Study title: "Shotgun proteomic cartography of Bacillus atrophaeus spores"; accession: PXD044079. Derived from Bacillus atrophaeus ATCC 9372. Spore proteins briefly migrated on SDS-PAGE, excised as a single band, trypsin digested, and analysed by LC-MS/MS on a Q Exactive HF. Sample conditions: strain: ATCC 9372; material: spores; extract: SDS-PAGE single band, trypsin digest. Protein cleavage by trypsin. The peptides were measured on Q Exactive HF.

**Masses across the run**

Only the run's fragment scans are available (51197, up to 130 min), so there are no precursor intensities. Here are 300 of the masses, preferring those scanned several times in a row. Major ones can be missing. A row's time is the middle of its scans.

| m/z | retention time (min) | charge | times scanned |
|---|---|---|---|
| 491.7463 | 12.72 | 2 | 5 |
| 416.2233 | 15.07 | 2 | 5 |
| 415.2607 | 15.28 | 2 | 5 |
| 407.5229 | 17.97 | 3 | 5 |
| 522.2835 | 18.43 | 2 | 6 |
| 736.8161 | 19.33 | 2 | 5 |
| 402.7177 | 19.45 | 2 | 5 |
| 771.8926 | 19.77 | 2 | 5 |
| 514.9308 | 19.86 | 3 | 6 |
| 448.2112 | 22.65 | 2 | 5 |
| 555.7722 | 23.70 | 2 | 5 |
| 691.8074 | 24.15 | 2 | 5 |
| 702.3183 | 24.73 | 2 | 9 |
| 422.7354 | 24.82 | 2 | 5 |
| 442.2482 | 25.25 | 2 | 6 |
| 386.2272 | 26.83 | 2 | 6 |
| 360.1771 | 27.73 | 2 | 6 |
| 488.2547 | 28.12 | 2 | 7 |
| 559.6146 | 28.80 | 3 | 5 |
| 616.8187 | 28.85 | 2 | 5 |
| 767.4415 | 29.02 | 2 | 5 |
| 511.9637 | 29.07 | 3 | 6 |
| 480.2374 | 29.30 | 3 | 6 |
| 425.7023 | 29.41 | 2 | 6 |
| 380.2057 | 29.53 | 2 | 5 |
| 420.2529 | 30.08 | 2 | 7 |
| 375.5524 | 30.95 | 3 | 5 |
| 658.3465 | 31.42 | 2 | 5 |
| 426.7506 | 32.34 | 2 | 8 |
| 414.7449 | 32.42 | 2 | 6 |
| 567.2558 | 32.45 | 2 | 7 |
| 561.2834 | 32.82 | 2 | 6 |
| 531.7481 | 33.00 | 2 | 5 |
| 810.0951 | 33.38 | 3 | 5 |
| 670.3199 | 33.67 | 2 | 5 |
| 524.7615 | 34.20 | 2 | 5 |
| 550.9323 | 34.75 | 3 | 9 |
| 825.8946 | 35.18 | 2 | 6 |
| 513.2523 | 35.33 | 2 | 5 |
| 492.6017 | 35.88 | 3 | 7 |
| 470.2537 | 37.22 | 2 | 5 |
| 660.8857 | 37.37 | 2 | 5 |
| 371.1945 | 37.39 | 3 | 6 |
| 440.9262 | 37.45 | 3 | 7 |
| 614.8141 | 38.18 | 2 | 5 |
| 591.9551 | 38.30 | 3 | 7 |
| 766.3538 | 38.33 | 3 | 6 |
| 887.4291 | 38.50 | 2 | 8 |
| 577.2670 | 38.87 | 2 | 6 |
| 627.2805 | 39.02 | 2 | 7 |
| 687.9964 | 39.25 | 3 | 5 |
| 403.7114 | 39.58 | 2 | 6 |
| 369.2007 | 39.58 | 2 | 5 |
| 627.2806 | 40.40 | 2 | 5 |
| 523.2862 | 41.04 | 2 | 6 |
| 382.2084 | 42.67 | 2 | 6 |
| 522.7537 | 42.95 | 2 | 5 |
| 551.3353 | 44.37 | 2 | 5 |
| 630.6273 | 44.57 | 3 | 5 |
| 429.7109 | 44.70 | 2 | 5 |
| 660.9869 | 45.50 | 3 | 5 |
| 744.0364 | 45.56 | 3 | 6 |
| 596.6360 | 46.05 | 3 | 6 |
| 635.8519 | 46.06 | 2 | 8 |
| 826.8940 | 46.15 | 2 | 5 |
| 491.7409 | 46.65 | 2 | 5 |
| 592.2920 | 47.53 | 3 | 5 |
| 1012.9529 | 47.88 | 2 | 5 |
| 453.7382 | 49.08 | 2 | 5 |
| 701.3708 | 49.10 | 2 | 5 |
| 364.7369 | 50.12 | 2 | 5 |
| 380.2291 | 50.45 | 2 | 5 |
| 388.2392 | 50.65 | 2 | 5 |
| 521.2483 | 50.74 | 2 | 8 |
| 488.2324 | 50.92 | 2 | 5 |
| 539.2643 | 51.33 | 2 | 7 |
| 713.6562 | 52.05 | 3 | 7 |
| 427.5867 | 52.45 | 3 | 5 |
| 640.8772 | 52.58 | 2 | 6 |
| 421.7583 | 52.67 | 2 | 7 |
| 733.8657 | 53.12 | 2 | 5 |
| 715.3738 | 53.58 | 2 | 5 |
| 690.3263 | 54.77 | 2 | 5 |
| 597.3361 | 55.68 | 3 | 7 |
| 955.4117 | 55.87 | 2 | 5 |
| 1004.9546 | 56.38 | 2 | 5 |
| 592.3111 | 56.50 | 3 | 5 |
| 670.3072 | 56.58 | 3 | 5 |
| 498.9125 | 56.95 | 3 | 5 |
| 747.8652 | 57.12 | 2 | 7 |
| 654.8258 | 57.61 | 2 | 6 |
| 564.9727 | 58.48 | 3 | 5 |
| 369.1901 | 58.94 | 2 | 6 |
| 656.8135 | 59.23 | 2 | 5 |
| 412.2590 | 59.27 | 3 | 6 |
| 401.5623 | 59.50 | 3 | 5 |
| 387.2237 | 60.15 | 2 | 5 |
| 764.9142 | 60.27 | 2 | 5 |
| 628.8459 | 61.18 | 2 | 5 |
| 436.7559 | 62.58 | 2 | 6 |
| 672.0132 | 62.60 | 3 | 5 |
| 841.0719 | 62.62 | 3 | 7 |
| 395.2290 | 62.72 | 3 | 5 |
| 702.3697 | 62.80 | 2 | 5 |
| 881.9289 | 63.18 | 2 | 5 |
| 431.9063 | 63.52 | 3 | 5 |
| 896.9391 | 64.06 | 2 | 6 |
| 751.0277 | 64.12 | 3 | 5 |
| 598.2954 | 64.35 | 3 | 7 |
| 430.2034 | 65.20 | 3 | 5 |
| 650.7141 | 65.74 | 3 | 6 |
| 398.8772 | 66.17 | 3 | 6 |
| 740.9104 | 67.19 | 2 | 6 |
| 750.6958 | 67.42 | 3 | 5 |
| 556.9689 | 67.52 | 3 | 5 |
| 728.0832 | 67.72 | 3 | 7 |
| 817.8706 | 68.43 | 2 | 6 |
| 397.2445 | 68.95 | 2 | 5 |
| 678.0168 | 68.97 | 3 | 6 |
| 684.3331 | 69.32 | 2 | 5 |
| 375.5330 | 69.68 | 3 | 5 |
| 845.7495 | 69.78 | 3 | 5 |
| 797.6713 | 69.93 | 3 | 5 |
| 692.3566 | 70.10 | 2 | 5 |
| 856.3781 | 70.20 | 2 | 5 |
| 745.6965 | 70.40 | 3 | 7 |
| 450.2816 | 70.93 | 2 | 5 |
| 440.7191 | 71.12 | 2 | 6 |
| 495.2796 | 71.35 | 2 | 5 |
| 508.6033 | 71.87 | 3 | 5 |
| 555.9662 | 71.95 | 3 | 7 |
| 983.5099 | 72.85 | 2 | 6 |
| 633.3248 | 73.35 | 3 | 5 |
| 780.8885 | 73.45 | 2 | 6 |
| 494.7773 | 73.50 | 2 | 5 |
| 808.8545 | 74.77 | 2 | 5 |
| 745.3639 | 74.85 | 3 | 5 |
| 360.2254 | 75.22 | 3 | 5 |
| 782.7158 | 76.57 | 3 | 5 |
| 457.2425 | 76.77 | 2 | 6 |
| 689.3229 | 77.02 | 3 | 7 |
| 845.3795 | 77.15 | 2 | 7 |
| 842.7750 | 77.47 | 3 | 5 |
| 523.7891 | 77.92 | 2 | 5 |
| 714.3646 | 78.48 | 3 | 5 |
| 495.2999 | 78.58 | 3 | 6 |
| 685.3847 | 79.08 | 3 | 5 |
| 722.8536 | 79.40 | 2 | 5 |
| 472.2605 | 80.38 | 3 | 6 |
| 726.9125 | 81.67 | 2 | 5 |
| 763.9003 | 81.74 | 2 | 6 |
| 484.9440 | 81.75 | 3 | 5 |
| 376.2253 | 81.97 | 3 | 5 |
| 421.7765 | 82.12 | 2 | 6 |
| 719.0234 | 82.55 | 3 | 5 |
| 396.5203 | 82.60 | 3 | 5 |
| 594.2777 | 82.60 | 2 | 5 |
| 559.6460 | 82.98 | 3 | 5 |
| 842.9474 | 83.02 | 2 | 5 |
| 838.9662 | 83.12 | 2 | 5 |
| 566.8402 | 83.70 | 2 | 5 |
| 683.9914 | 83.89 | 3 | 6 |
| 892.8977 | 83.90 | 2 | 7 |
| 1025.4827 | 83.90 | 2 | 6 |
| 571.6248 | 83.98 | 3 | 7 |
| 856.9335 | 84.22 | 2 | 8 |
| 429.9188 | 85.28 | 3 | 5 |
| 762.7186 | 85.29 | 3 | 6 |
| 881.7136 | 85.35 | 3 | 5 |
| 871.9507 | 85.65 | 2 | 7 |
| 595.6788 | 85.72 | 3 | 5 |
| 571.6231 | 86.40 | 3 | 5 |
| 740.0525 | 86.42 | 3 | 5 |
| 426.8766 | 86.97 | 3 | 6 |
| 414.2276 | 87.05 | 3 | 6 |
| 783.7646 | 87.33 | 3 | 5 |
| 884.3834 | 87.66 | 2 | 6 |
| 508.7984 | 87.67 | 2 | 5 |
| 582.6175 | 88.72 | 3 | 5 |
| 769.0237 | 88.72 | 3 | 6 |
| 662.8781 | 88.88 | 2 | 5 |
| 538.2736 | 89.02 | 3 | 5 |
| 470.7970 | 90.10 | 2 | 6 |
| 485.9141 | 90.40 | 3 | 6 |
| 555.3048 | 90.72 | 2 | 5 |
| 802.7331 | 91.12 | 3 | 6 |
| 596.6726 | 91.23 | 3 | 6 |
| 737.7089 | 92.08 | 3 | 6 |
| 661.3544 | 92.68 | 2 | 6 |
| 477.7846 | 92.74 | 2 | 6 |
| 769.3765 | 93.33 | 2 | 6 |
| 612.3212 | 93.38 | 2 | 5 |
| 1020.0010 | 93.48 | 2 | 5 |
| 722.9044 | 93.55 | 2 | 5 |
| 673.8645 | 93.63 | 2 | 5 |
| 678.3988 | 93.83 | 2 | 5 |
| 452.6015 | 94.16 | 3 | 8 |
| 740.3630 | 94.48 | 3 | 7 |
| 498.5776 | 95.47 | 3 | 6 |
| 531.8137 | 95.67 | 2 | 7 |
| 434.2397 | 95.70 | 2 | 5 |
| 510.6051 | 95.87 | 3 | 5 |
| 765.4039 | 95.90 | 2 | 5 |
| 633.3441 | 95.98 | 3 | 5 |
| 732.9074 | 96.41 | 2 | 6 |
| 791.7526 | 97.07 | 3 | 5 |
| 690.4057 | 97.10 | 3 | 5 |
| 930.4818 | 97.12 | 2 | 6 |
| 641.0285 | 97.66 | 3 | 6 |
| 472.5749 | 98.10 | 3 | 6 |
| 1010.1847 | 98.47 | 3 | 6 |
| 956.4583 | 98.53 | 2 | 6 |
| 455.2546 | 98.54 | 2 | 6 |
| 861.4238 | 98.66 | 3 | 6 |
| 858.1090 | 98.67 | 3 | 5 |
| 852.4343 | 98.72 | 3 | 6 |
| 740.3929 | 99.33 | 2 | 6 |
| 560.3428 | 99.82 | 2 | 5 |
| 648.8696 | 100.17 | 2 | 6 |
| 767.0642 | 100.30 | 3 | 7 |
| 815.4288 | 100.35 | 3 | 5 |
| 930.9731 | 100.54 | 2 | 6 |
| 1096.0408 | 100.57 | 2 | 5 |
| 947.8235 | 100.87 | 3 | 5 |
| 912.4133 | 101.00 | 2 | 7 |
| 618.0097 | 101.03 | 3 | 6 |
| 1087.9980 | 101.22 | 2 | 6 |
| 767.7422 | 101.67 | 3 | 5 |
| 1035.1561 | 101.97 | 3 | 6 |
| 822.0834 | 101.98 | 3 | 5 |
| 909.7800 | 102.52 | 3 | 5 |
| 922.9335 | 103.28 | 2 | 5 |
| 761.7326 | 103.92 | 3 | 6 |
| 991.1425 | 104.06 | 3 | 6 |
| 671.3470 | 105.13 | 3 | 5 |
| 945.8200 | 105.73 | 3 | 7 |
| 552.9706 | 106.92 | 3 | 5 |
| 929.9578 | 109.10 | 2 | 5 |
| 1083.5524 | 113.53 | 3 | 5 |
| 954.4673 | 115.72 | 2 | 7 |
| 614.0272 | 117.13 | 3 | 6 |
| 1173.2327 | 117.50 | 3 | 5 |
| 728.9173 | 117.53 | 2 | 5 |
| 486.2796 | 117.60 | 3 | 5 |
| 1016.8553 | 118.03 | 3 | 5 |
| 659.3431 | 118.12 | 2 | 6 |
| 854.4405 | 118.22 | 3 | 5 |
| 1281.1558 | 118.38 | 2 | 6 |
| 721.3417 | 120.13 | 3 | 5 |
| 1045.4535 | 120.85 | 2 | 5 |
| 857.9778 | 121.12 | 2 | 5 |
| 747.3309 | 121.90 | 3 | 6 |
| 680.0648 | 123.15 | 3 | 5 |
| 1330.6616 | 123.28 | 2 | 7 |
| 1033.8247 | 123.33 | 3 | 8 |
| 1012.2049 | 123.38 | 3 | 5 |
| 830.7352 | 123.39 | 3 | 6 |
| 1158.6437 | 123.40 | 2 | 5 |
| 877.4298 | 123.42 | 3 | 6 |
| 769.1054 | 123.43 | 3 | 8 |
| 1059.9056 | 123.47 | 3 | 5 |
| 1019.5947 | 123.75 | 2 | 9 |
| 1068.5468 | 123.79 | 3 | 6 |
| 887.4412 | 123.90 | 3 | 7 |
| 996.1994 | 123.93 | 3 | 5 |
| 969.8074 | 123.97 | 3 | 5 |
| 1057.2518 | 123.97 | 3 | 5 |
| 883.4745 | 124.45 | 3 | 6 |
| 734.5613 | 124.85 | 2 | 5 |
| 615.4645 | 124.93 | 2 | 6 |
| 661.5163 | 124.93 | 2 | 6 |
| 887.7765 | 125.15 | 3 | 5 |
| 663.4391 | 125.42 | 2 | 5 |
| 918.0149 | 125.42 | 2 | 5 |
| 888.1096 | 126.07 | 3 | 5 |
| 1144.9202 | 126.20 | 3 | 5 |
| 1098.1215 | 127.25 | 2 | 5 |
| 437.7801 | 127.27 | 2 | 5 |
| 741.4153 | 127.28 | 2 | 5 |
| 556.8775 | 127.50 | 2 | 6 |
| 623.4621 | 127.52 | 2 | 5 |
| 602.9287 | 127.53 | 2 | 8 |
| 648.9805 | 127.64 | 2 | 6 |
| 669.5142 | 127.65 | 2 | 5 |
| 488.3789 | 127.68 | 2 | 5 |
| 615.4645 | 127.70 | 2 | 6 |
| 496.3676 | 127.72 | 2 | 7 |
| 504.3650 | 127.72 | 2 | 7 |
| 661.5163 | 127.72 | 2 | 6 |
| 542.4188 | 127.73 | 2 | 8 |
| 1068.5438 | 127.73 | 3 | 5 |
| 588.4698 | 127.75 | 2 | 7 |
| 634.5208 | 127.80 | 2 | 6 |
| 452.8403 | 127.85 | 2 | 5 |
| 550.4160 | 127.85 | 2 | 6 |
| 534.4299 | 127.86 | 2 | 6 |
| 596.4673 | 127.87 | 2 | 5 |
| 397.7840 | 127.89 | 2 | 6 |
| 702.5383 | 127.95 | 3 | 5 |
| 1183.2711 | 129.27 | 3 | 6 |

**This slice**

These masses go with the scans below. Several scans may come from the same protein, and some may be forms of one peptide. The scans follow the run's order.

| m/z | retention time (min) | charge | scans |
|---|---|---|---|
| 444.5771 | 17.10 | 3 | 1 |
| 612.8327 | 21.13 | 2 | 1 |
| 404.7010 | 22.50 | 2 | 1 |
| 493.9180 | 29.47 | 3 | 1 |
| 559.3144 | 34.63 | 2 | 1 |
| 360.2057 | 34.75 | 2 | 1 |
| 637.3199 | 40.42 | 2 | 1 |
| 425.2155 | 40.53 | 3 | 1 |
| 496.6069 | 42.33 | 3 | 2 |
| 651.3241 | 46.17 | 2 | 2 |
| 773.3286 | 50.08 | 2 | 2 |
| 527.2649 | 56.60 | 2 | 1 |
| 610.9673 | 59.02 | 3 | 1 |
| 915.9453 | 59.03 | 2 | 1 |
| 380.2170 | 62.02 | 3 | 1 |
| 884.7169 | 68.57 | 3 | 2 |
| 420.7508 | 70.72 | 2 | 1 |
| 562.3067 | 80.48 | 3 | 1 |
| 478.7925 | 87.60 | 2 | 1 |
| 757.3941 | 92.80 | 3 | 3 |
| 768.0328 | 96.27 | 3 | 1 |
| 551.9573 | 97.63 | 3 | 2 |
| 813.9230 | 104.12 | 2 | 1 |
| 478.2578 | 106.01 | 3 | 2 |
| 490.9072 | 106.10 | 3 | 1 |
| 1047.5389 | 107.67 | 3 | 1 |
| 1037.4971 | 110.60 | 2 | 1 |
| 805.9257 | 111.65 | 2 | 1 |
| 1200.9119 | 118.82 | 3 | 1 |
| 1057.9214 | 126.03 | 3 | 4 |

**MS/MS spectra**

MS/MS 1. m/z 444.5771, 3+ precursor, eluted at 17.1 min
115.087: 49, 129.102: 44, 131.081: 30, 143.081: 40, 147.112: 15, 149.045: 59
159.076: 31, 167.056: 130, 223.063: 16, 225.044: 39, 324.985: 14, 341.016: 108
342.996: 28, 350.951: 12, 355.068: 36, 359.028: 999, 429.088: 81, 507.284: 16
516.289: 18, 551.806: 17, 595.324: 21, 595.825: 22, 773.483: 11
Labelled peaks: a2 115.087 | y1-H2O 129.102 | b2 143.081 | y1 147.112 | y9-H2O++ 507.284 | y9++ 516.289 | y10++ 551.806 | y11++ 595.324 | y11++ 13C 595.825 | y7 773.483
Rank 1: AASAEEELKAGKK
Assignment confidence: good, 90%

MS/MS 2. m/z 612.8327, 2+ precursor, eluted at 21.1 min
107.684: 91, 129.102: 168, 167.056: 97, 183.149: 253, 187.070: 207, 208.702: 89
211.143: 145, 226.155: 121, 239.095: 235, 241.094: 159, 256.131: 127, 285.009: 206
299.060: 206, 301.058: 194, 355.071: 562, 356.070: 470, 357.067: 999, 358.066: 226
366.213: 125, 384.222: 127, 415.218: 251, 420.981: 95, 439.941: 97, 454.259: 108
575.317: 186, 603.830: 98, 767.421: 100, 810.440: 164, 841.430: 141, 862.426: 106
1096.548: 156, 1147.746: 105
Labelled peaks: y2-H2O 187.070 | b2 226.155 | b4-H2O 366.213 | b4 384.222 | y4 415.218 | b9++ 454.259 | b11++ 575.317 | precursor-H2O++ 603.830 | b8 810.440 | y8 841.430 | y11 1096.548
Rank 1: KPGTPNKSPIEG
Assignment confidence: firm, 99%

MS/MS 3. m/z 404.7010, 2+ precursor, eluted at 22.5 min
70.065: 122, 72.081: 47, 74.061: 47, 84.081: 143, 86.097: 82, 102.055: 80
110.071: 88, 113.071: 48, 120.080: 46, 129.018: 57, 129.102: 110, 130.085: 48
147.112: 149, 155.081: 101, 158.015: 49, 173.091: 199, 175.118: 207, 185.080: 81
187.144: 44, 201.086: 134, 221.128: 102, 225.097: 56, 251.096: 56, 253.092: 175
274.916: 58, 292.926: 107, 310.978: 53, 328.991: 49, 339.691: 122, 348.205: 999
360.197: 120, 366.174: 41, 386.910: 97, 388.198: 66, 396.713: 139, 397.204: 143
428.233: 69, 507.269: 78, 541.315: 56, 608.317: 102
Labelled peaks: imm(T) 74.061 | imm(E) 102.055 | imm(F) 120.080 | a2 173.091 | y1 175.118 | b2 201.086 | y3 360.197 | y4 507.269 | y5 608.317
Rank 1: AETFGQR
Assignment confidence: good, 95%

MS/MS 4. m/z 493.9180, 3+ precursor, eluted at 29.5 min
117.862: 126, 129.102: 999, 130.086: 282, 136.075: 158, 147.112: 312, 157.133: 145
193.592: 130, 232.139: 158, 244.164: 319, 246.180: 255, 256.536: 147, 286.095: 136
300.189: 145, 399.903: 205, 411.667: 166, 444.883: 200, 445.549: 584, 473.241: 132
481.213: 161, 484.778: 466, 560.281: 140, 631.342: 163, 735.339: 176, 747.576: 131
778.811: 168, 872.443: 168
Labelled peaks: -
Rank 1: no confident match

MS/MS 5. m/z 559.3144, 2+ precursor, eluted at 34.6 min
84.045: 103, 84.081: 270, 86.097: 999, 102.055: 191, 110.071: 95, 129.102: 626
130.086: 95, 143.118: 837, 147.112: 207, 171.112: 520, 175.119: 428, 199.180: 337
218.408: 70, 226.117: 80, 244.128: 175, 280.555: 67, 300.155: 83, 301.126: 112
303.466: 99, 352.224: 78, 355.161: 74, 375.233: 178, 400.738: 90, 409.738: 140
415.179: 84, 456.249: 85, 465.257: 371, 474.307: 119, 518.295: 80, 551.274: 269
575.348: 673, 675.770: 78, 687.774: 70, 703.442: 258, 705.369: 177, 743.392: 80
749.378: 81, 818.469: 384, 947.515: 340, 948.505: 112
Labelled peaks: imm(E-H2O) 84.045 | imm(K-NH3) 84.081 | imm(L/I) 86.097 | imm(E) 102.055 | a2 143.118 | b2 171.112 | y1 175.119 | internal DK 244.128 | b3 300.155 | y6++ 352.224 | y3 375.233 | y7-H2O++ 400.738 | y7++ 409.738 | b4 415.179 | y8-H2O++ 465.257 | y4 474.307 | y5 575.348 | y6 703.442 | b7 743.392 | y7 818.469 | y8 947.515
Rank 1: GLEDKTVTVR
Assignment confidence: firm, 99%

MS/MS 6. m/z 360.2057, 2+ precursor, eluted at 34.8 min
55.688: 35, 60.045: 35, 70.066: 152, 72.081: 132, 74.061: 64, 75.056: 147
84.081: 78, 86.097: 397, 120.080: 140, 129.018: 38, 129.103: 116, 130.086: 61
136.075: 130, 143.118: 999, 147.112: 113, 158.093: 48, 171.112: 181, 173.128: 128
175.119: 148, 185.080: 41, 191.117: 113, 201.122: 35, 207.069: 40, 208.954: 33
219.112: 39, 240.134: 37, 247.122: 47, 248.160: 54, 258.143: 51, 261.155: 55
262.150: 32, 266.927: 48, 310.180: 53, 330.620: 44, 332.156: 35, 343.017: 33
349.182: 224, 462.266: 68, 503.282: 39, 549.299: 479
Labelled peaks: imm(S) 60.045 | imm(L/I) 86.097 | a2 143.118 | y1-NH3 158.093 | b2 171.112 | internal IS-CO 173.128 | y1 175.119 | internal IS 201.122 | b3-H2O 240.134 | b3 258.143 | y2 262.150 | y3-NH3 332.156 | y3 349.182 | y4 462.266 | y5 549.299
Rank 1: GISLSSR
Assignment confidence: firm, 99%

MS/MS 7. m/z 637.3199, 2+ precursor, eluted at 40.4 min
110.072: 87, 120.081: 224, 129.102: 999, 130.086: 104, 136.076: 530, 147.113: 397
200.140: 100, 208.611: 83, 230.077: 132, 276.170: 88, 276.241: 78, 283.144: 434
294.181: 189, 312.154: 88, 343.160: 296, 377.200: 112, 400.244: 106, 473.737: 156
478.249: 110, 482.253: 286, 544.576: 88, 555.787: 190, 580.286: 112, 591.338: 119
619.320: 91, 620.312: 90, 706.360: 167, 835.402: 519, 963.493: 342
Labelled peaks: imm(F) 120.081 | y1-H2O 129.102 | y1-NH3 130.086 | imm(Y) 136.076 | y1 147.113 | internal FK 276.170 | a2 283.144 | y3 377.200 | y8-NH3++ 473.737 | y4 478.249 | y8++ 482.253 | y9++ 555.787 | y5 591.338 | y6 706.360 | y7 835.402 | y8 963.493
Rank 1: YFKEDITTEK
Assignment confidence: firm, 99%

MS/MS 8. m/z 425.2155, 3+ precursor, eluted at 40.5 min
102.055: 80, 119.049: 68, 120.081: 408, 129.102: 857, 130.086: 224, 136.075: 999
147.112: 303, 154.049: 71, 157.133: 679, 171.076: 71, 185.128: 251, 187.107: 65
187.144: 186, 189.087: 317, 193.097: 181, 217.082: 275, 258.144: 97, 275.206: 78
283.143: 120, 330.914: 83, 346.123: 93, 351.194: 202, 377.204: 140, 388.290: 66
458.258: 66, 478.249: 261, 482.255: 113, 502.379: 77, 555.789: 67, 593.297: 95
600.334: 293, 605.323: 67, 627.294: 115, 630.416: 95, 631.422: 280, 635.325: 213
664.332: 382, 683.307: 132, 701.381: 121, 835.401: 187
Same neutral mass as scan 7, in a different charge state and at about the same time. The peaks in common include scan 7's y1, y3, y4, y7, y8++ and y9++.
Labelled peaks: imm(E) 102.055 | imm(F) 120.081 | y1-H2O 129.102 | y1-NH3 130.086 | imm(Y) 136.075 | y1 147.112 | y2-H2O 258.144 | a2 283.143 | y3 377.204 | y4 478.249 | y8++ 482.255 | y9++ 555.789 | b5 683.307 | y7 835.401
Rank 1: YFKEDITTEK
Assignment confidence: firm, 99%

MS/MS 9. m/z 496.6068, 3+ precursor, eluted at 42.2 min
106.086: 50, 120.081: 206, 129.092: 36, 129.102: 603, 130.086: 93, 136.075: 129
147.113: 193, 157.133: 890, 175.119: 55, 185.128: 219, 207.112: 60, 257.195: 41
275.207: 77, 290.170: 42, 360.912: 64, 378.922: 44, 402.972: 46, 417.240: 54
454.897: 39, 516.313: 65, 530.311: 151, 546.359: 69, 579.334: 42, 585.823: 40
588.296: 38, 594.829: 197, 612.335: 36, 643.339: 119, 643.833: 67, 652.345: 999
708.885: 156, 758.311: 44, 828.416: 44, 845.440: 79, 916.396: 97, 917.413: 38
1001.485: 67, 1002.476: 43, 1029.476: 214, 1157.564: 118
Labelled peaks: y1-H2O 129.102 | y1-NH3 130.086 | y1 147.113 | a2 157.133 | b2 185.128 | y2-H2O 257.195 | y2 275.207 | y9++ 530.311 | y5 546.359 | y10-H2O++ 585.823 | y10++ 594.829 | y11-H2O++ 643.339 | y11-NH3++ 643.833 | y11++ 652.345 | y12++ 708.885
Rank 1: ALDELREDGTLKK
Assignment confidence: firm, 99%

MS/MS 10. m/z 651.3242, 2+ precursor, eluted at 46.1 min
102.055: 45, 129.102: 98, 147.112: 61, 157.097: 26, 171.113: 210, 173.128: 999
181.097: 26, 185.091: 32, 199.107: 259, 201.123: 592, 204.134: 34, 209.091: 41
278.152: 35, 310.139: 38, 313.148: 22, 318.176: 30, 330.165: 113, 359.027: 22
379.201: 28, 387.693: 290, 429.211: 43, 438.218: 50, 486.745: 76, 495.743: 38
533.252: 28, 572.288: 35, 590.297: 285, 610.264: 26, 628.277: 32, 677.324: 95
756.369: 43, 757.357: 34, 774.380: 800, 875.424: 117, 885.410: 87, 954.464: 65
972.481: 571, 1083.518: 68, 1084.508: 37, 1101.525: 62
Labelled peaks: imm(E) 102.055 | y1-H2O 129.102 | y1 147.112 | internal PS-CO 157.097 | internal PT-CO 171.113 | a2 173.128 | internal PT-H2O 181.097 | internal PS 185.091 | internal PT 199.107 | b2 201.123 | y2 278.152 | internal PNT 313.148 | b3 330.165 | y3 379.201 | y7++ 387.693 | y8-H2O++ 429.211 | y8++ 438.218 | y9++ 486.745 | y5-H2O 572.288 | y5 590.297 | internal PSPNTM 628.277 | y6 677.324 | y7-H2O 756.369 | y7-NH3 757.357 | y7 774.380 | y8 875.424 | y9-H2O 954.464 | y9 972.481 | y10-H2O 1083.518 | y10 1101.525
Rank 1: SIEPTPSPNTMK
Assignment confidence: firm, 99%

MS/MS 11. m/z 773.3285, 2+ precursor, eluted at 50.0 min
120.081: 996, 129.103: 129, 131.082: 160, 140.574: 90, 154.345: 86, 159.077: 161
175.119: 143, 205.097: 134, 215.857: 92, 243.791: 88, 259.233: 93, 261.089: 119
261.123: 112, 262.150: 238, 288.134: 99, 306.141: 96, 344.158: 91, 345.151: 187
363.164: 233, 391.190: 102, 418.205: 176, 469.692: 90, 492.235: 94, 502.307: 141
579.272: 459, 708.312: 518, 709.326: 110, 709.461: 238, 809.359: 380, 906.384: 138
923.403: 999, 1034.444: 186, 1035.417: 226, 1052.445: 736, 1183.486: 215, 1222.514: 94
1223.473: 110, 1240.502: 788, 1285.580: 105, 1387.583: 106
Labelled peaks: imm(F) 120.081 | a2 131.082 | b2 159.077 | y1 175.119 | internal FG 205.097 | internal ME 261.089 | y2 262.150 | b3-H2O 288.134 | b3 306.141 | b4-H2O 345.151 | b4 363.164 | y3 391.190 | y4 492.235 | y5 579.272 | y6 708.312 | y7 809.359 | y8-NH3 906.384 | y8 923.403 | y9-H2O 1034.444 | y9-NH3 1035.417 | y9 1052.445 | y10 1183.486 | y11-NH3 1223.473 | y11 1240.502 | y12 1387.583
Rank 1: SAFGMENTESTESR
Assignment confidence: firm, 99%

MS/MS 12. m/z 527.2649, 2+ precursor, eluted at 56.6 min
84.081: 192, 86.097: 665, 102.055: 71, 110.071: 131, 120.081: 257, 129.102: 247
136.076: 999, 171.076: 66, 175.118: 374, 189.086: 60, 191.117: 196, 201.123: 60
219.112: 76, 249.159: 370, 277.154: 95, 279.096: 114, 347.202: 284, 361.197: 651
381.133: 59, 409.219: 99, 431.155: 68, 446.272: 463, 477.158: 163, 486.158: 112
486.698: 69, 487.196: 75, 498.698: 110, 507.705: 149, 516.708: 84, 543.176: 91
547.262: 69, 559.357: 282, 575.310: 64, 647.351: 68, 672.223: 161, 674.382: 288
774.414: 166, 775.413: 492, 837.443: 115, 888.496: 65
Labelled peaks: imm(L/I) 86.097 | a1 102.055 | imm(Y) 136.076 | y1 175.118 | a2 189.086 | internal VT 201.123 | internal YD 279.096 | y3 347.202 | y4 446.272 | b4-H2O 477.158 | y5 559.357 | y6 674.382 | y7 837.443
Rank 1: ESYDIVTAR
Assignment confidence: firm, 99%

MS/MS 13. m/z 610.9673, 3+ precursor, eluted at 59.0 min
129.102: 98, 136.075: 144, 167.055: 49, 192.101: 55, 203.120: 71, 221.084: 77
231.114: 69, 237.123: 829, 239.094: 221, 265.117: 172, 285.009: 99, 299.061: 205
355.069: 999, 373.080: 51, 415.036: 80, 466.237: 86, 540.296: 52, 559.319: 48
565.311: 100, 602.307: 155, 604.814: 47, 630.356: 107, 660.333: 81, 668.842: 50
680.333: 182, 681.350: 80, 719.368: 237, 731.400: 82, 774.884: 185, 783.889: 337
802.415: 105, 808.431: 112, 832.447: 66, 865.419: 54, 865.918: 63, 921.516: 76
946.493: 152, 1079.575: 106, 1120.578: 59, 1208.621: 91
Labelled peaks: imm(Y) 136.075 | a2 237.123 | b2 265.117 | y4 466.237 | y10++ 540.296 | y5 565.311 | y11++ 604.814 | y12-NH3++ 660.333 | y12++ 668.842 | y6 680.333 | y13++ 719.368 | y14-H2O++ 774.884 | y14++ 783.889 | y7 808.431 | y15++ 865.419 | y15++ 13C 865.918 | y8 921.516 | y10 1079.575 | y11 1208.621
Rank 1: TYETQEGTLKDVAYGR
Assignment confidence: firm, 99%

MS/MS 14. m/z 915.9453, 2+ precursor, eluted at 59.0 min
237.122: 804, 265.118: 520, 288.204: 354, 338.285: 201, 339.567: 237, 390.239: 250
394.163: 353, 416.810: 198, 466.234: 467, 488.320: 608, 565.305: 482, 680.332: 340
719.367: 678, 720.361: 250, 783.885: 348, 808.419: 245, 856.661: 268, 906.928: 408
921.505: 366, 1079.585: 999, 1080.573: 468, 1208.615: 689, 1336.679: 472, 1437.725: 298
The same neutral mass as scan 13, in a different charge state and at about the same time. Recurring here: scan 13's y5, y6, y7, y8, y10, y11, y13++ and y14++.
Labelled peaks: a2 237.122 | b2 265.118 | b3 394.163 | y4 466.234 | y5 565.305 | y6 680.332 | y13++ 719.367 | y14++ 783.885 | y7 808.419 | precursor-H2O++ 906.928 | y8 921.505 | y10 1079.585 | y11 1208.615 | y12 1336.679 | y13 1437.725
Rank 1: TYETQEGTLKDVAYGR
Assignment confidence: firm, 99%

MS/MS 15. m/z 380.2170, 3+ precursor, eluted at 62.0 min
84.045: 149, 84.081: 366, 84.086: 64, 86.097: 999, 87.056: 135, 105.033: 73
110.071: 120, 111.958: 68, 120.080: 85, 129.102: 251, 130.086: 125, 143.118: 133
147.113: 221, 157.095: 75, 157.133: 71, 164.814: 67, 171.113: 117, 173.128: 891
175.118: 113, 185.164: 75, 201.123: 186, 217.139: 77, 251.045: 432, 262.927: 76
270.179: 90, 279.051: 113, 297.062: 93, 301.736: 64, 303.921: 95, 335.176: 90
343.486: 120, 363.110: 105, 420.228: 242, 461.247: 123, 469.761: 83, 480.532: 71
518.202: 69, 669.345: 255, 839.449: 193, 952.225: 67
Labelled peaks: imm(K-NH3) 84.081 | imm(L/I) 86.097 | imm(H) 110.071 | y1-H2O 129.102 | y1-NH3 130.086 | internal GI-CO 143.118 | y1 147.113 | internal VG 157.095 | internal GI 171.113 | a2 173.128 | b2 201.123 | internal LVG 270.179 | y6++ 335.176 | y8++ 420.228 | y4 461.247 | y9++ 469.761 | y6 669.345 | y8 839.449
Rank 1: SLVGIAHAGWK
Assignment confidence: firm, 99%

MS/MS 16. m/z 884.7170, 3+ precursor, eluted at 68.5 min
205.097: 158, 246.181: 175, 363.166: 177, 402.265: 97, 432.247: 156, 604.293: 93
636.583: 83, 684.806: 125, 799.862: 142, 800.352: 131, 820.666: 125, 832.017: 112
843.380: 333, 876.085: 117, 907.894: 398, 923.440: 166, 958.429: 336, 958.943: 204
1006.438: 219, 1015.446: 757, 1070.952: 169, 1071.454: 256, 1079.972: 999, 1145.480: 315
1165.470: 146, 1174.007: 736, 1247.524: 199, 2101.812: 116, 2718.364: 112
Labelled peaks: internal FG 205.097 | y2 246.181 | b4 363.166 | y4 432.247 | y14++ 799.862 | y15++ 843.380 | y16++ 907.894 | y8 923.440 | y17++ 958.429 | y18-H2O++ 1006.438 | y18++ 1015.446 | y19-H2O++ 1070.952 | y19-NH3++ 1071.454 | y19++ 1079.972 | y20++ 1145.480 | y21-NH3++ 1165.470 | y21++ 1174.007 | y22++ 1247.524
Rank 1: SAFGMENTESTESRSDQESFGEVK
Assignment confidence: firm, 99%

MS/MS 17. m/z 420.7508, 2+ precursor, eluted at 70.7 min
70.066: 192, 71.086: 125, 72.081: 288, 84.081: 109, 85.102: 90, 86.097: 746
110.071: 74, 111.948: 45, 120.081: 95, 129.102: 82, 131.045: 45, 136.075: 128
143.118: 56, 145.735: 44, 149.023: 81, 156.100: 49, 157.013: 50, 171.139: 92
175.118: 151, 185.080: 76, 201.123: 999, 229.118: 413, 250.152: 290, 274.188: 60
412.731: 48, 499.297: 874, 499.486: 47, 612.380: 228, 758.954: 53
Labelled peaks: imm(P) 70.066 | imm(V) 72.081 | imm(L/I) 86.097 | y1 175.118 | a2 201.123 | b2 229.118 | y4++ 250.152 | y2 274.188 | y4 499.297 | y5 612.380
Rank 1: DILPQVR
Assignment confidence: firm, 98%

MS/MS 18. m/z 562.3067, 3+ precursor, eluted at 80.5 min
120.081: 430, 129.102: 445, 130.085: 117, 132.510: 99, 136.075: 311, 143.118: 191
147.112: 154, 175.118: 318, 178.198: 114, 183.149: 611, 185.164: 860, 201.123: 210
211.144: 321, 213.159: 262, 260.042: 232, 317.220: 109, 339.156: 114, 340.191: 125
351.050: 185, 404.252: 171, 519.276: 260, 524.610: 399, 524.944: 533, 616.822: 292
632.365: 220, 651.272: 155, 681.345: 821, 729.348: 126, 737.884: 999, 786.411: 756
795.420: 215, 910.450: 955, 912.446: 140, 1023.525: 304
Labelled peaks: y1 175.118 | a2 183.149 | b2 211.144 | y13+++ 524.610 | y13+++ 13C 524.944 | y10++ 616.822 | y11++ 681.345 | y12++ 737.884 | y13++ 786.411
Rank 1: LPLEESDRNIIVMR
Assignment confidence: good, 90%
Further peaks fit a co-eluting peptide: VLDYIDSGIK [z=2] - y1 147.112 | b2 213.159 | y3 317.220 | y4 404.252 | y5 519.276 | y7 795.420 | y8 910.450

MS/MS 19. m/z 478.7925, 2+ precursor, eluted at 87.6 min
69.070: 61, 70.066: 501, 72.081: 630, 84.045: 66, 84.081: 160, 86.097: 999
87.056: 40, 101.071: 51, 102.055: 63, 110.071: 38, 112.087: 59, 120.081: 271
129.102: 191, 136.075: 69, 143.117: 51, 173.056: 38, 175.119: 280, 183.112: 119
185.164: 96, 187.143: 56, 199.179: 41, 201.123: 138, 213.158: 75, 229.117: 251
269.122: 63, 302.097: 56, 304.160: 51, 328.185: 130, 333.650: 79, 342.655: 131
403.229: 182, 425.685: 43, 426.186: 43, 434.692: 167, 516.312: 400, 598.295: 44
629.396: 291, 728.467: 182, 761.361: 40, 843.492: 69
Labelled peaks: imm(V) 72.081 | imm(E-H2O) 84.045 | imm(L/I) 86.097 | imm(E) 102.055 | imm(R-NH3) 112.087 | y1 175.119 | internal VL-CO 185.164 | a2 201.123 | internal VL 213.158 | b2 229.117 | y2 304.160 | b3 328.185 | y3 403.229 | y4 516.312 | y5 629.396 | y6 728.467 | y7 843.492
Rank 1: LDVLLVER
Assignment confidence: firm, 99%

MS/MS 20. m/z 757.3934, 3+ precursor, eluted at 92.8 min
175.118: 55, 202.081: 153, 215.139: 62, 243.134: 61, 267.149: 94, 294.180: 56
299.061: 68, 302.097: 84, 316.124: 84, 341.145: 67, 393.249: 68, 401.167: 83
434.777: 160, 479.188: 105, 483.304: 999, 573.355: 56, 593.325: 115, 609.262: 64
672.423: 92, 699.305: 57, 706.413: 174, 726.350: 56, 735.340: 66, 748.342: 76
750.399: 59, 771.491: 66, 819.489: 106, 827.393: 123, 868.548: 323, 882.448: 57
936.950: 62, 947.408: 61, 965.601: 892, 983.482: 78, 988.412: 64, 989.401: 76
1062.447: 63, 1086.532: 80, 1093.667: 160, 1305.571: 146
Labelled peaks: b2 202.081 | internal EI-CO 215.139 | internal EI 243.134 | internal PPV 294.180 | b3 316.124 | internal PDQ 341.145 | internal PPVV 393.249 | y8++ 434.777 | b4 479.188 | y9++ 483.304 | y5 573.355 | internal PPVVAE 593.325 | b11-NH3++ 609.262 | y6 672.423 | y7 771.491 | y8 868.548 | b8 947.408 | y9 965.601 | y11 1093.667 | b12 1305.571
Rank 1: SNNYKPDQTEGAPPVVAEILK
Assignment confidence: firm, 99%

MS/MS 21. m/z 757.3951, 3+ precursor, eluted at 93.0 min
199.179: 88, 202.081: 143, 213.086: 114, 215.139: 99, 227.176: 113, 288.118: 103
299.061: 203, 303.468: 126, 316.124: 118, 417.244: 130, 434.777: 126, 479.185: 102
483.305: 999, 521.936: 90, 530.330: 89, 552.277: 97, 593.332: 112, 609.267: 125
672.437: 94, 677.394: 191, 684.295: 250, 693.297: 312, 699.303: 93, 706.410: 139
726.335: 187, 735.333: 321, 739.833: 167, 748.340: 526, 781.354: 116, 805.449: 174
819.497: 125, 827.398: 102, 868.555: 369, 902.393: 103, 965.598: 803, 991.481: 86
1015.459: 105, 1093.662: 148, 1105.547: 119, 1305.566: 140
The same precursor as scan 20 and at about the same time. Recurring here: that scan's b4, b12, y6, y8, y8++, y9, y9++ and y11.
Labelled peaks: internal IL-CO 199.179 | b2 202.081 | internal PD 213.086 | internal IL 227.176 | internal TEG 288.118 | b3 316.124 | y8++ 434.777 | b4 479.185 | y9++ 483.305 | internal PPVVAE 593.332 | y6 672.437 | b13-NH3++ 693.297 | y8 868.555 | y9 965.598 | y11 1093.662 | b12 1305.566
Rank 1: SNNYKPDQTEGAPPVVAEILK
Assignment confidence: good, 90%

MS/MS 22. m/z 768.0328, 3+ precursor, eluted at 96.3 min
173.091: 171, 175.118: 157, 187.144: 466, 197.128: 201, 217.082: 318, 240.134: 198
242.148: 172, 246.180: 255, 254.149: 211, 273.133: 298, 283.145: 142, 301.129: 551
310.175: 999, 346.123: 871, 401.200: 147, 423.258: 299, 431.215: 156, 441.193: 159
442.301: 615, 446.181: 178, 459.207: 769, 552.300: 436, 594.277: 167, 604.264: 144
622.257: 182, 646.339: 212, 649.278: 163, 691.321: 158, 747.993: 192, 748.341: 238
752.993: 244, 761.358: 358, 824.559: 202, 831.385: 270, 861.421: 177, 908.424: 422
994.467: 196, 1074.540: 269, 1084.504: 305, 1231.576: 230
Labelled peaks: b2 173.091 | y2-H2O 242.148 | b3-H2O 254.149 | b4 401.200 | y5 646.339 | y6 761.358 | y7 908.424 | b10 1084.504 | b11 1231.576
Rank 1: ATVEPIKDDDFYFDEKEQI
Assignment confidence: good, 90%

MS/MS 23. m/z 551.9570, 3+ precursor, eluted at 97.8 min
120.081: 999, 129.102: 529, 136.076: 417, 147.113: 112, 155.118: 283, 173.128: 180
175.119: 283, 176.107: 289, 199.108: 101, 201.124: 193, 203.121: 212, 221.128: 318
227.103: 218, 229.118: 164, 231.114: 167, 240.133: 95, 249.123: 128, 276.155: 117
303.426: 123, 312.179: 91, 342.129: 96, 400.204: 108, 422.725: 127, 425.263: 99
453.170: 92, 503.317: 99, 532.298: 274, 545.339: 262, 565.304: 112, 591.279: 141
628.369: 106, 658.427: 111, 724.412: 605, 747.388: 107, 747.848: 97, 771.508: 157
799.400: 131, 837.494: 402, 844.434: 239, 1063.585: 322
Labelled peaks: imm(F) 120.081 | internal TV-CO 173.128 | y1 175.119 | internal PE-CO 199.108 | internal TV 201.124 | a2 221.128 | internal PE 227.103 | internal VE 229.118 | b2-H2O 231.114 | b2 249.123 | y2 312.179 | y3 425.263 | y9++ 532.298 | b5 591.279 | y6 724.412 | y7 837.494 | y9 1063.585
Rank 1: FTVENPEIGELLHR
Assignment confidence: firm, 99%

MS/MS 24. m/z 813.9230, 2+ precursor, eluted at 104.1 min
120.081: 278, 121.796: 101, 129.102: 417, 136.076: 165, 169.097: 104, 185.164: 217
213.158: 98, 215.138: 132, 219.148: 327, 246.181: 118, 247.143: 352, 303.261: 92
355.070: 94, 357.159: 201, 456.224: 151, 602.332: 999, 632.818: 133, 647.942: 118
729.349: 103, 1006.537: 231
Labelled peaks: imm(F) 120.081 | y1-H2O 129.102 | a2 219.148 | y2 246.181 | b2 247.143 | internal PMQ 357.159 | internal PMQV 456.224 | y5 602.332 | y11-NH3++ 632.818 | y9 1006.537
Rank 1: VFVQM(ox)FSGIPMQVK
Assignment confidence: good, 90%

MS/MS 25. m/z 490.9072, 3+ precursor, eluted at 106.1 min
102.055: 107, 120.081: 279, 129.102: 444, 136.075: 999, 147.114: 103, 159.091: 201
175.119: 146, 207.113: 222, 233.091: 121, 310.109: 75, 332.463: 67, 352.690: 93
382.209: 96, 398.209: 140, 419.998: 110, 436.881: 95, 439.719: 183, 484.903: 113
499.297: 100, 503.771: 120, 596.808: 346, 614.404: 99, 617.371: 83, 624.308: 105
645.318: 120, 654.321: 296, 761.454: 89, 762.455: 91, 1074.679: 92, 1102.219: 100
Labelled peaks: imm(Y) 136.075 | imm(W) 159.091 | y1 175.119 | y9+++ 398.209 | y7++ 439.719 | precursor-H2O+++ 484.903 | y4 499.297 | y8++ 503.771 | y9++ 596.808 | y10-H2O++ 645.318 | y10++ 654.321
Rank 1: YDWKDILPQVR with a calcium ion in place of two protons (+37.947 Da) (unlocalised)
Assignment confidence: good, 90%

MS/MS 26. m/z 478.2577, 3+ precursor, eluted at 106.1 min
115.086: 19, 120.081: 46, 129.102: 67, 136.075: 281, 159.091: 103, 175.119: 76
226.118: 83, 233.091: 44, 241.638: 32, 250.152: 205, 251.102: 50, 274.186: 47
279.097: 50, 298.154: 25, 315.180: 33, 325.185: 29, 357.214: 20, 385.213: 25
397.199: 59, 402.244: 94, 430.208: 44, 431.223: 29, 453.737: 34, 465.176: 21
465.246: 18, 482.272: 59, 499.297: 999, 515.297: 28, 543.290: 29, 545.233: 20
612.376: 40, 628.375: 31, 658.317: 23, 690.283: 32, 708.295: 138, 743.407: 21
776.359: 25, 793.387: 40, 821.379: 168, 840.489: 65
Compared with scan 17, this peptide measures about 592.26 Da heavier. Recurring here: scan 17's y1, y2, y4, y4++ and y5. Moved by the same mass: that scan's b2 to 821.379 (b6 here).
Labelled peaks: imm(Y) 136.075 | imm(W) 159.091 | y1 175.119 | internal PQ 226.118 | y4-NH3++ 241.638 | y4++ 250.152 | a2 251.102 | y2 274.186 | b2 279.097 | internal WK 315.180 | internal PQV 325.185 | internal KDI 357.214 | y3 402.244 | internal DWK 430.208 | b3 465.176 | y4-NH3 482.272 | y4 499.297 | internal WKDI 543.290 | internal DWKD 545.233 | y5 612.376 | b5-H2O 690.283 | b5 708.295 | a6 793.387 | b6 821.379 | y7 840.489
Rank 1: YDWKDILPQVR
Assignment confidence: firm, 99%

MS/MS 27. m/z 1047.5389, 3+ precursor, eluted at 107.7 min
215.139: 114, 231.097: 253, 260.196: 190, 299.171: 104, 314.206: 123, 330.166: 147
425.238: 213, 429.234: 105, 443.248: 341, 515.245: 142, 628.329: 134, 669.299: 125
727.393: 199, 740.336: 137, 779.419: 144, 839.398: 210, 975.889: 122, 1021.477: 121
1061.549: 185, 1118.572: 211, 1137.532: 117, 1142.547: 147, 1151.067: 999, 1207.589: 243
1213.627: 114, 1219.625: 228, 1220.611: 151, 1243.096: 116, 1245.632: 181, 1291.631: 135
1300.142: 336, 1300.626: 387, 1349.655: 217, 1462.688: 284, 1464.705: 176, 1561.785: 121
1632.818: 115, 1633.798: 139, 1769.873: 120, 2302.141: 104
Labelled peaks: internal IT 215.139 | internal TE 231.097 | y2 260.196 | internal NAL 299.171 | b3 314.206 | internal TEV 330.166 | b4-H2O 425.238 | b4 443.248 | internal PFSAEH 669.299 | b7 727.393 | y6 779.419 | y9 1061.549 | y10 1118.572 | y21-NH3++ 1142.547 | y21++ 1151.067 | y22++ 1207.589 | y11 1219.625 | y23++ 1243.096 | y24-NH3++ 1291.631 | y24++ 1300.142 | y25++ 1349.655 | y13 1462.688 | y27++ 1464.705 | y14 1561.785 | y15 1632.818 | y16 1769.873
Rank 1: VITEVNALPFSAEHAVNETGPGQYQLDLK
Assignment confidence: firm, 99%

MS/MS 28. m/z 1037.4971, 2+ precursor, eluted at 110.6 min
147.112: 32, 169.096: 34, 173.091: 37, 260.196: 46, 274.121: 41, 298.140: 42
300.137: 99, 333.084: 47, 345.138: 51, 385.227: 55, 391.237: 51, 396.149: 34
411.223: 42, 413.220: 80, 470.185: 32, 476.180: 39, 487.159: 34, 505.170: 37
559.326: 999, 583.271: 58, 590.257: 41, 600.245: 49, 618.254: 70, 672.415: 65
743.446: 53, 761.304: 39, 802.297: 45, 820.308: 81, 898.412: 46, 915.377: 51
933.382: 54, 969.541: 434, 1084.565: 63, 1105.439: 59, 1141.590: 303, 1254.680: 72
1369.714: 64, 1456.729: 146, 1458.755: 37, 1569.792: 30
Labelled peaks: y1 147.112 | internal PA 169.096 | b2 173.091 | y2 260.196 | internal C(cam)L 274.121 | internal PEA 298.140 | internal PAM 300.137 | internal GDC(cam) 333.084 | b4 345.138 | y3 391.237 | internal PEAI 411.223 | internal IPAM 413.220 | internal DC(cam)LS 476.180 | b5-H2O 487.159 | b5 505.170 | y5 559.326 | a6 590.257 | b6-H2O 600.245 | b6 618.254 | y6 672.415 | y7 743.446 | b8-H2O 802.297 | b8 820.308 | b9-H2O 915.377 | y9 969.541 | y10 1084.565 | b11 1105.439 | y11 1141.590 | y12 1254.680 | y13 1369.714 | y14 1456.729
Rank 1: TAGDC(cam)LSDIGDPEAIPAMIK
Assignment confidence: firm, 99%

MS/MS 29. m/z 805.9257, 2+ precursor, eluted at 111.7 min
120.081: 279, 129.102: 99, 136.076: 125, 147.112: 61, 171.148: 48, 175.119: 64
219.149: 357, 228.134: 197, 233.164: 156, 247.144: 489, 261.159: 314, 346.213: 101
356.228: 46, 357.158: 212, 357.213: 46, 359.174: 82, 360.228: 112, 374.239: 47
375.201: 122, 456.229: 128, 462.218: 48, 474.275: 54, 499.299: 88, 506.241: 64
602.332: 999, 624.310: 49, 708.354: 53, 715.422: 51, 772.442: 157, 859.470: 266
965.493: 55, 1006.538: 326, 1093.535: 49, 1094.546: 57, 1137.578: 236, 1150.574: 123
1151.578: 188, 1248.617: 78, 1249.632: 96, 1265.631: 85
Relative to scan 24, the neutral mass is about 15.99 Da lighter. Shared peaks include that scan's b2, y5 and y9.
Labelled peaks: imm(F) 120.081 | y1-H2O 129.102 | y1 147.112 | a2 219.149 | internal VQ 228.134 | b2 247.144 | b3 346.213 | y3-H2O 356.228 | internal PMQ 357.158 | y3-NH3 357.213 | internal VQM 359.174 | y3 374.239 | internal FVQ 375.201 | internal PMQV 456.229 | b4 474.275 | internal FVQM 506.241 | y5 602.332 | y11-H2O++ 624.310 | y6 715.422 | y7 772.442 | y8 859.470 | y9 1006.538 | y10 1137.578 | y11-NH3 1248.617 | y11 1265.631
Rank 1: VFVQMFSGIPMQVK
Assignment confidence: firm, 99%
Further peaks fit a co-eluting peptide: LFVVGGAGSLFVDEAK [z=2] - b2 261.159 | b3 360.228 | y4 462.218 | y6 708.354 | y9 965.493 | y12 1150.574

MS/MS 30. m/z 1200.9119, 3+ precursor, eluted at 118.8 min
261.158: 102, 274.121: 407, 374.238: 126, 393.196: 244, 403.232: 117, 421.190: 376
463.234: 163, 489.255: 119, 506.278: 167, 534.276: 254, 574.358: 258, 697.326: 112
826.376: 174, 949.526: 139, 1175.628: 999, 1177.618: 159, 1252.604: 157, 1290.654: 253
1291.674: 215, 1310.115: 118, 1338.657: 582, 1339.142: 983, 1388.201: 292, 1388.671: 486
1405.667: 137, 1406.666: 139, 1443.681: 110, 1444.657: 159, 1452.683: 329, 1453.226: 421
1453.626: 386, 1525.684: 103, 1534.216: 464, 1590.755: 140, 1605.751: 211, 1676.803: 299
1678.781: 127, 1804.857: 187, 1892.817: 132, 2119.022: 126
Labelled peaks: internal FL 261.158 | b3 274.121 | y3 374.238 | a4 393.196 | b4 421.190 | internal AMFL 463.234 | a5 506.278 | b5 534.276 | y5 574.358 | b6 697.326 | b7 826.376 | y8 949.526 | y10 1175.628 | y23++ 1252.604 | y11 1290.654 | y24++ 1310.115 | y25++ 1338.657 | y26++ 1388.201 | y12-NH3 1388.671 | y12 1405.667 | y12 13C 1406.666 | y27-H2O++ 1443.681 | y27++ 1452.683 | y28-NH3++ 1525.684 | y28++ 1534.216 | y29++ 1590.755 | y14 1605.751 | y15 1676.803 | y16 1804.857
Rank 1: AAMFLYEVGDESAVEALKAAEDDPEFEVSLQVK
Assignment confidence: firm, 99%

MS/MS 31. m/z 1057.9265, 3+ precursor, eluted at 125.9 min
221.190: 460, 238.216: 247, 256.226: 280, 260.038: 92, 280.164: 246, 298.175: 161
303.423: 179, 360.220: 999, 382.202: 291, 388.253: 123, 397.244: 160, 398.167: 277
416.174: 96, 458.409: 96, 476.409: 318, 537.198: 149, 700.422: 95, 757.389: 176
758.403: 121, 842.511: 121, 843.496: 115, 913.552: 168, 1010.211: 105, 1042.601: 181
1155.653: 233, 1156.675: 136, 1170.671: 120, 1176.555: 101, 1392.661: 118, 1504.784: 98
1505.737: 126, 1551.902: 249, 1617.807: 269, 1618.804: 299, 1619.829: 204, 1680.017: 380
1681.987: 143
Labelled peaks: -
Rank 1: unknown

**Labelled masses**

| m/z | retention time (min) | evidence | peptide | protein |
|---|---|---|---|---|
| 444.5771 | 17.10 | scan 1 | AASAEEELKAGKK | gidB |
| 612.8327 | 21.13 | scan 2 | KPGTPNKSPIEG | gidB |
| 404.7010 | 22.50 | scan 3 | AETFGQR | gidB |
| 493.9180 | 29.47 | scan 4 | no label | - |
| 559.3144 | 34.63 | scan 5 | GLEDKTVTVR | Lyase (A0ABM5LXT6) |
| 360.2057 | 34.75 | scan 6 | GISLSSR | gidB |
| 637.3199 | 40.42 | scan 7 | YFKEDITTEK | ABC transporter (Binding lipoprotein) (A0ABM5M4D4) |
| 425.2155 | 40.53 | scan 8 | YFKEDITTEK | ABC transporter (Binding lipoprotein) (A0ABM5M4D4) |
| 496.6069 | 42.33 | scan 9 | ALDELREDGTLKK | ABC transporter (Binding lipoprotein) (A0ABM5M4D4) |
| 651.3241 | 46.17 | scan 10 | SIEPTPSPNTMK | Lyase (A0ABM5LXT6) |
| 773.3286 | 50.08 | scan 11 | SAFGMENTESTESR | Lyase (A0ABM5LXT6) |
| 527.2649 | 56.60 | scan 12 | ESYDIVTAR | gidB |
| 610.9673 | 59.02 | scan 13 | TYETQEGTLKDVAYGR | ABC transporter (Binding lipoprotein) (A0ABM5M4D4) |
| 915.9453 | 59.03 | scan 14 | TYETQEGTLKDVAYGR | ABC transporter (Binding lipoprotein) (A0ABM5M4D4) |
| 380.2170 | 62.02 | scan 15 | SLVGIAHAGWK | Purine nucleoside phosphorylase (A0ABN3Z8Z6) |
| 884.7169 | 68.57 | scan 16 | SAFGMENTESTESRSDQESFGEVK | Lyase (A0ABM5LXT6) |
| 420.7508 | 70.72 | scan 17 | DILPQVR | Lyase (A0ABM5LXT6) |
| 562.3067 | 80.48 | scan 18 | LPLEESDRNIIVMR | gidB |
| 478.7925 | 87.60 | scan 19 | LDVLLVER | Methyltransferase with RNA binding domain (A0ABM5LYP9) |
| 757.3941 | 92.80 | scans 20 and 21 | SNNYKPDQTEGAPPVVAEILK | Lyase (A0ABM5LXT6) |
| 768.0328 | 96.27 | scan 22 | ATVEPIKDDDFYFDEKEQI | nrdF |
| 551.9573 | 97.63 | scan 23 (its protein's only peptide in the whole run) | FTVENPEIGELLHR | Uncharacterized protein (A0ABN3ZDC4) (rests on one peptide) |
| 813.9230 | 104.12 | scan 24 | VFVQM(ox)FSGIPMQVK | Lyase (A0ABM5LXT6) |
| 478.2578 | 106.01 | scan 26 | YDWKDILPQVR | Lyase (A0ABM5LXT6) |
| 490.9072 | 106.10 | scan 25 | YDWKDILPQVR plus a calcium ion in place of two protons (+37.947 Da), site not determined | Lyase (A0ABM5LXT6) |
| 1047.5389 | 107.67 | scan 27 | VITEVNALPFSAEHAVNETGPGQYQLDLK | Purine nucleoside phosphorylase (A0ABN3Z8Z6) |
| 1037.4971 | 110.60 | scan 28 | TAGDC(cam)LSDIGDPEAIPAMIK | Lyase (A0ABM5LXT6) |
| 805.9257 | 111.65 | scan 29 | VFVQMFSGIPMQVK | Lyase (A0ABM5LXT6) |
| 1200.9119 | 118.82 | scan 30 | AAMFLYEVGDESAVEALKAAEDDPEFEVSLQVK | Lyase (A0ABM5LXT6) |
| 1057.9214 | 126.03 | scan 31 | no label | - |

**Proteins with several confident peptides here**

- Scans 1, 2, 3, 6, 12 and 18: 6 peptides of Ribosomal RNA small subunit methyltransferase G (gidB, A0ABM5M3D8). These scans cover residues 14-20, 128-134, 139-147, 174-186, 203-216 and 228-239 of its 239 residues.
- Scans 5, 10, 11, 16, 17, 20, 21, 24, 25, 26, 28, 29 and 30: 10 peptides of Lyase (BATR1942_08790, A0ABM5LXT6). These scans cover residues 5-16, 28-48, 70-118, 273-282, 284-303 and 316-348 of its 376 residues.
- Scans 7, 8, 9, 13 and 14: 3 peptides of ABC transporter (Binding lipoprotein) (BATR1942_20555, A0ABM5M4D4). These scans cover residues 167-182, 236-248 and 253-262 of its 264 residues.
- Scans 15 and 27: 2 peptides of Purine nucleoside phosphorylase (BATR1942_05480, A0ABN3Z8Z6). These scans cover residues 143-153 and 197-225 of its 278 residues.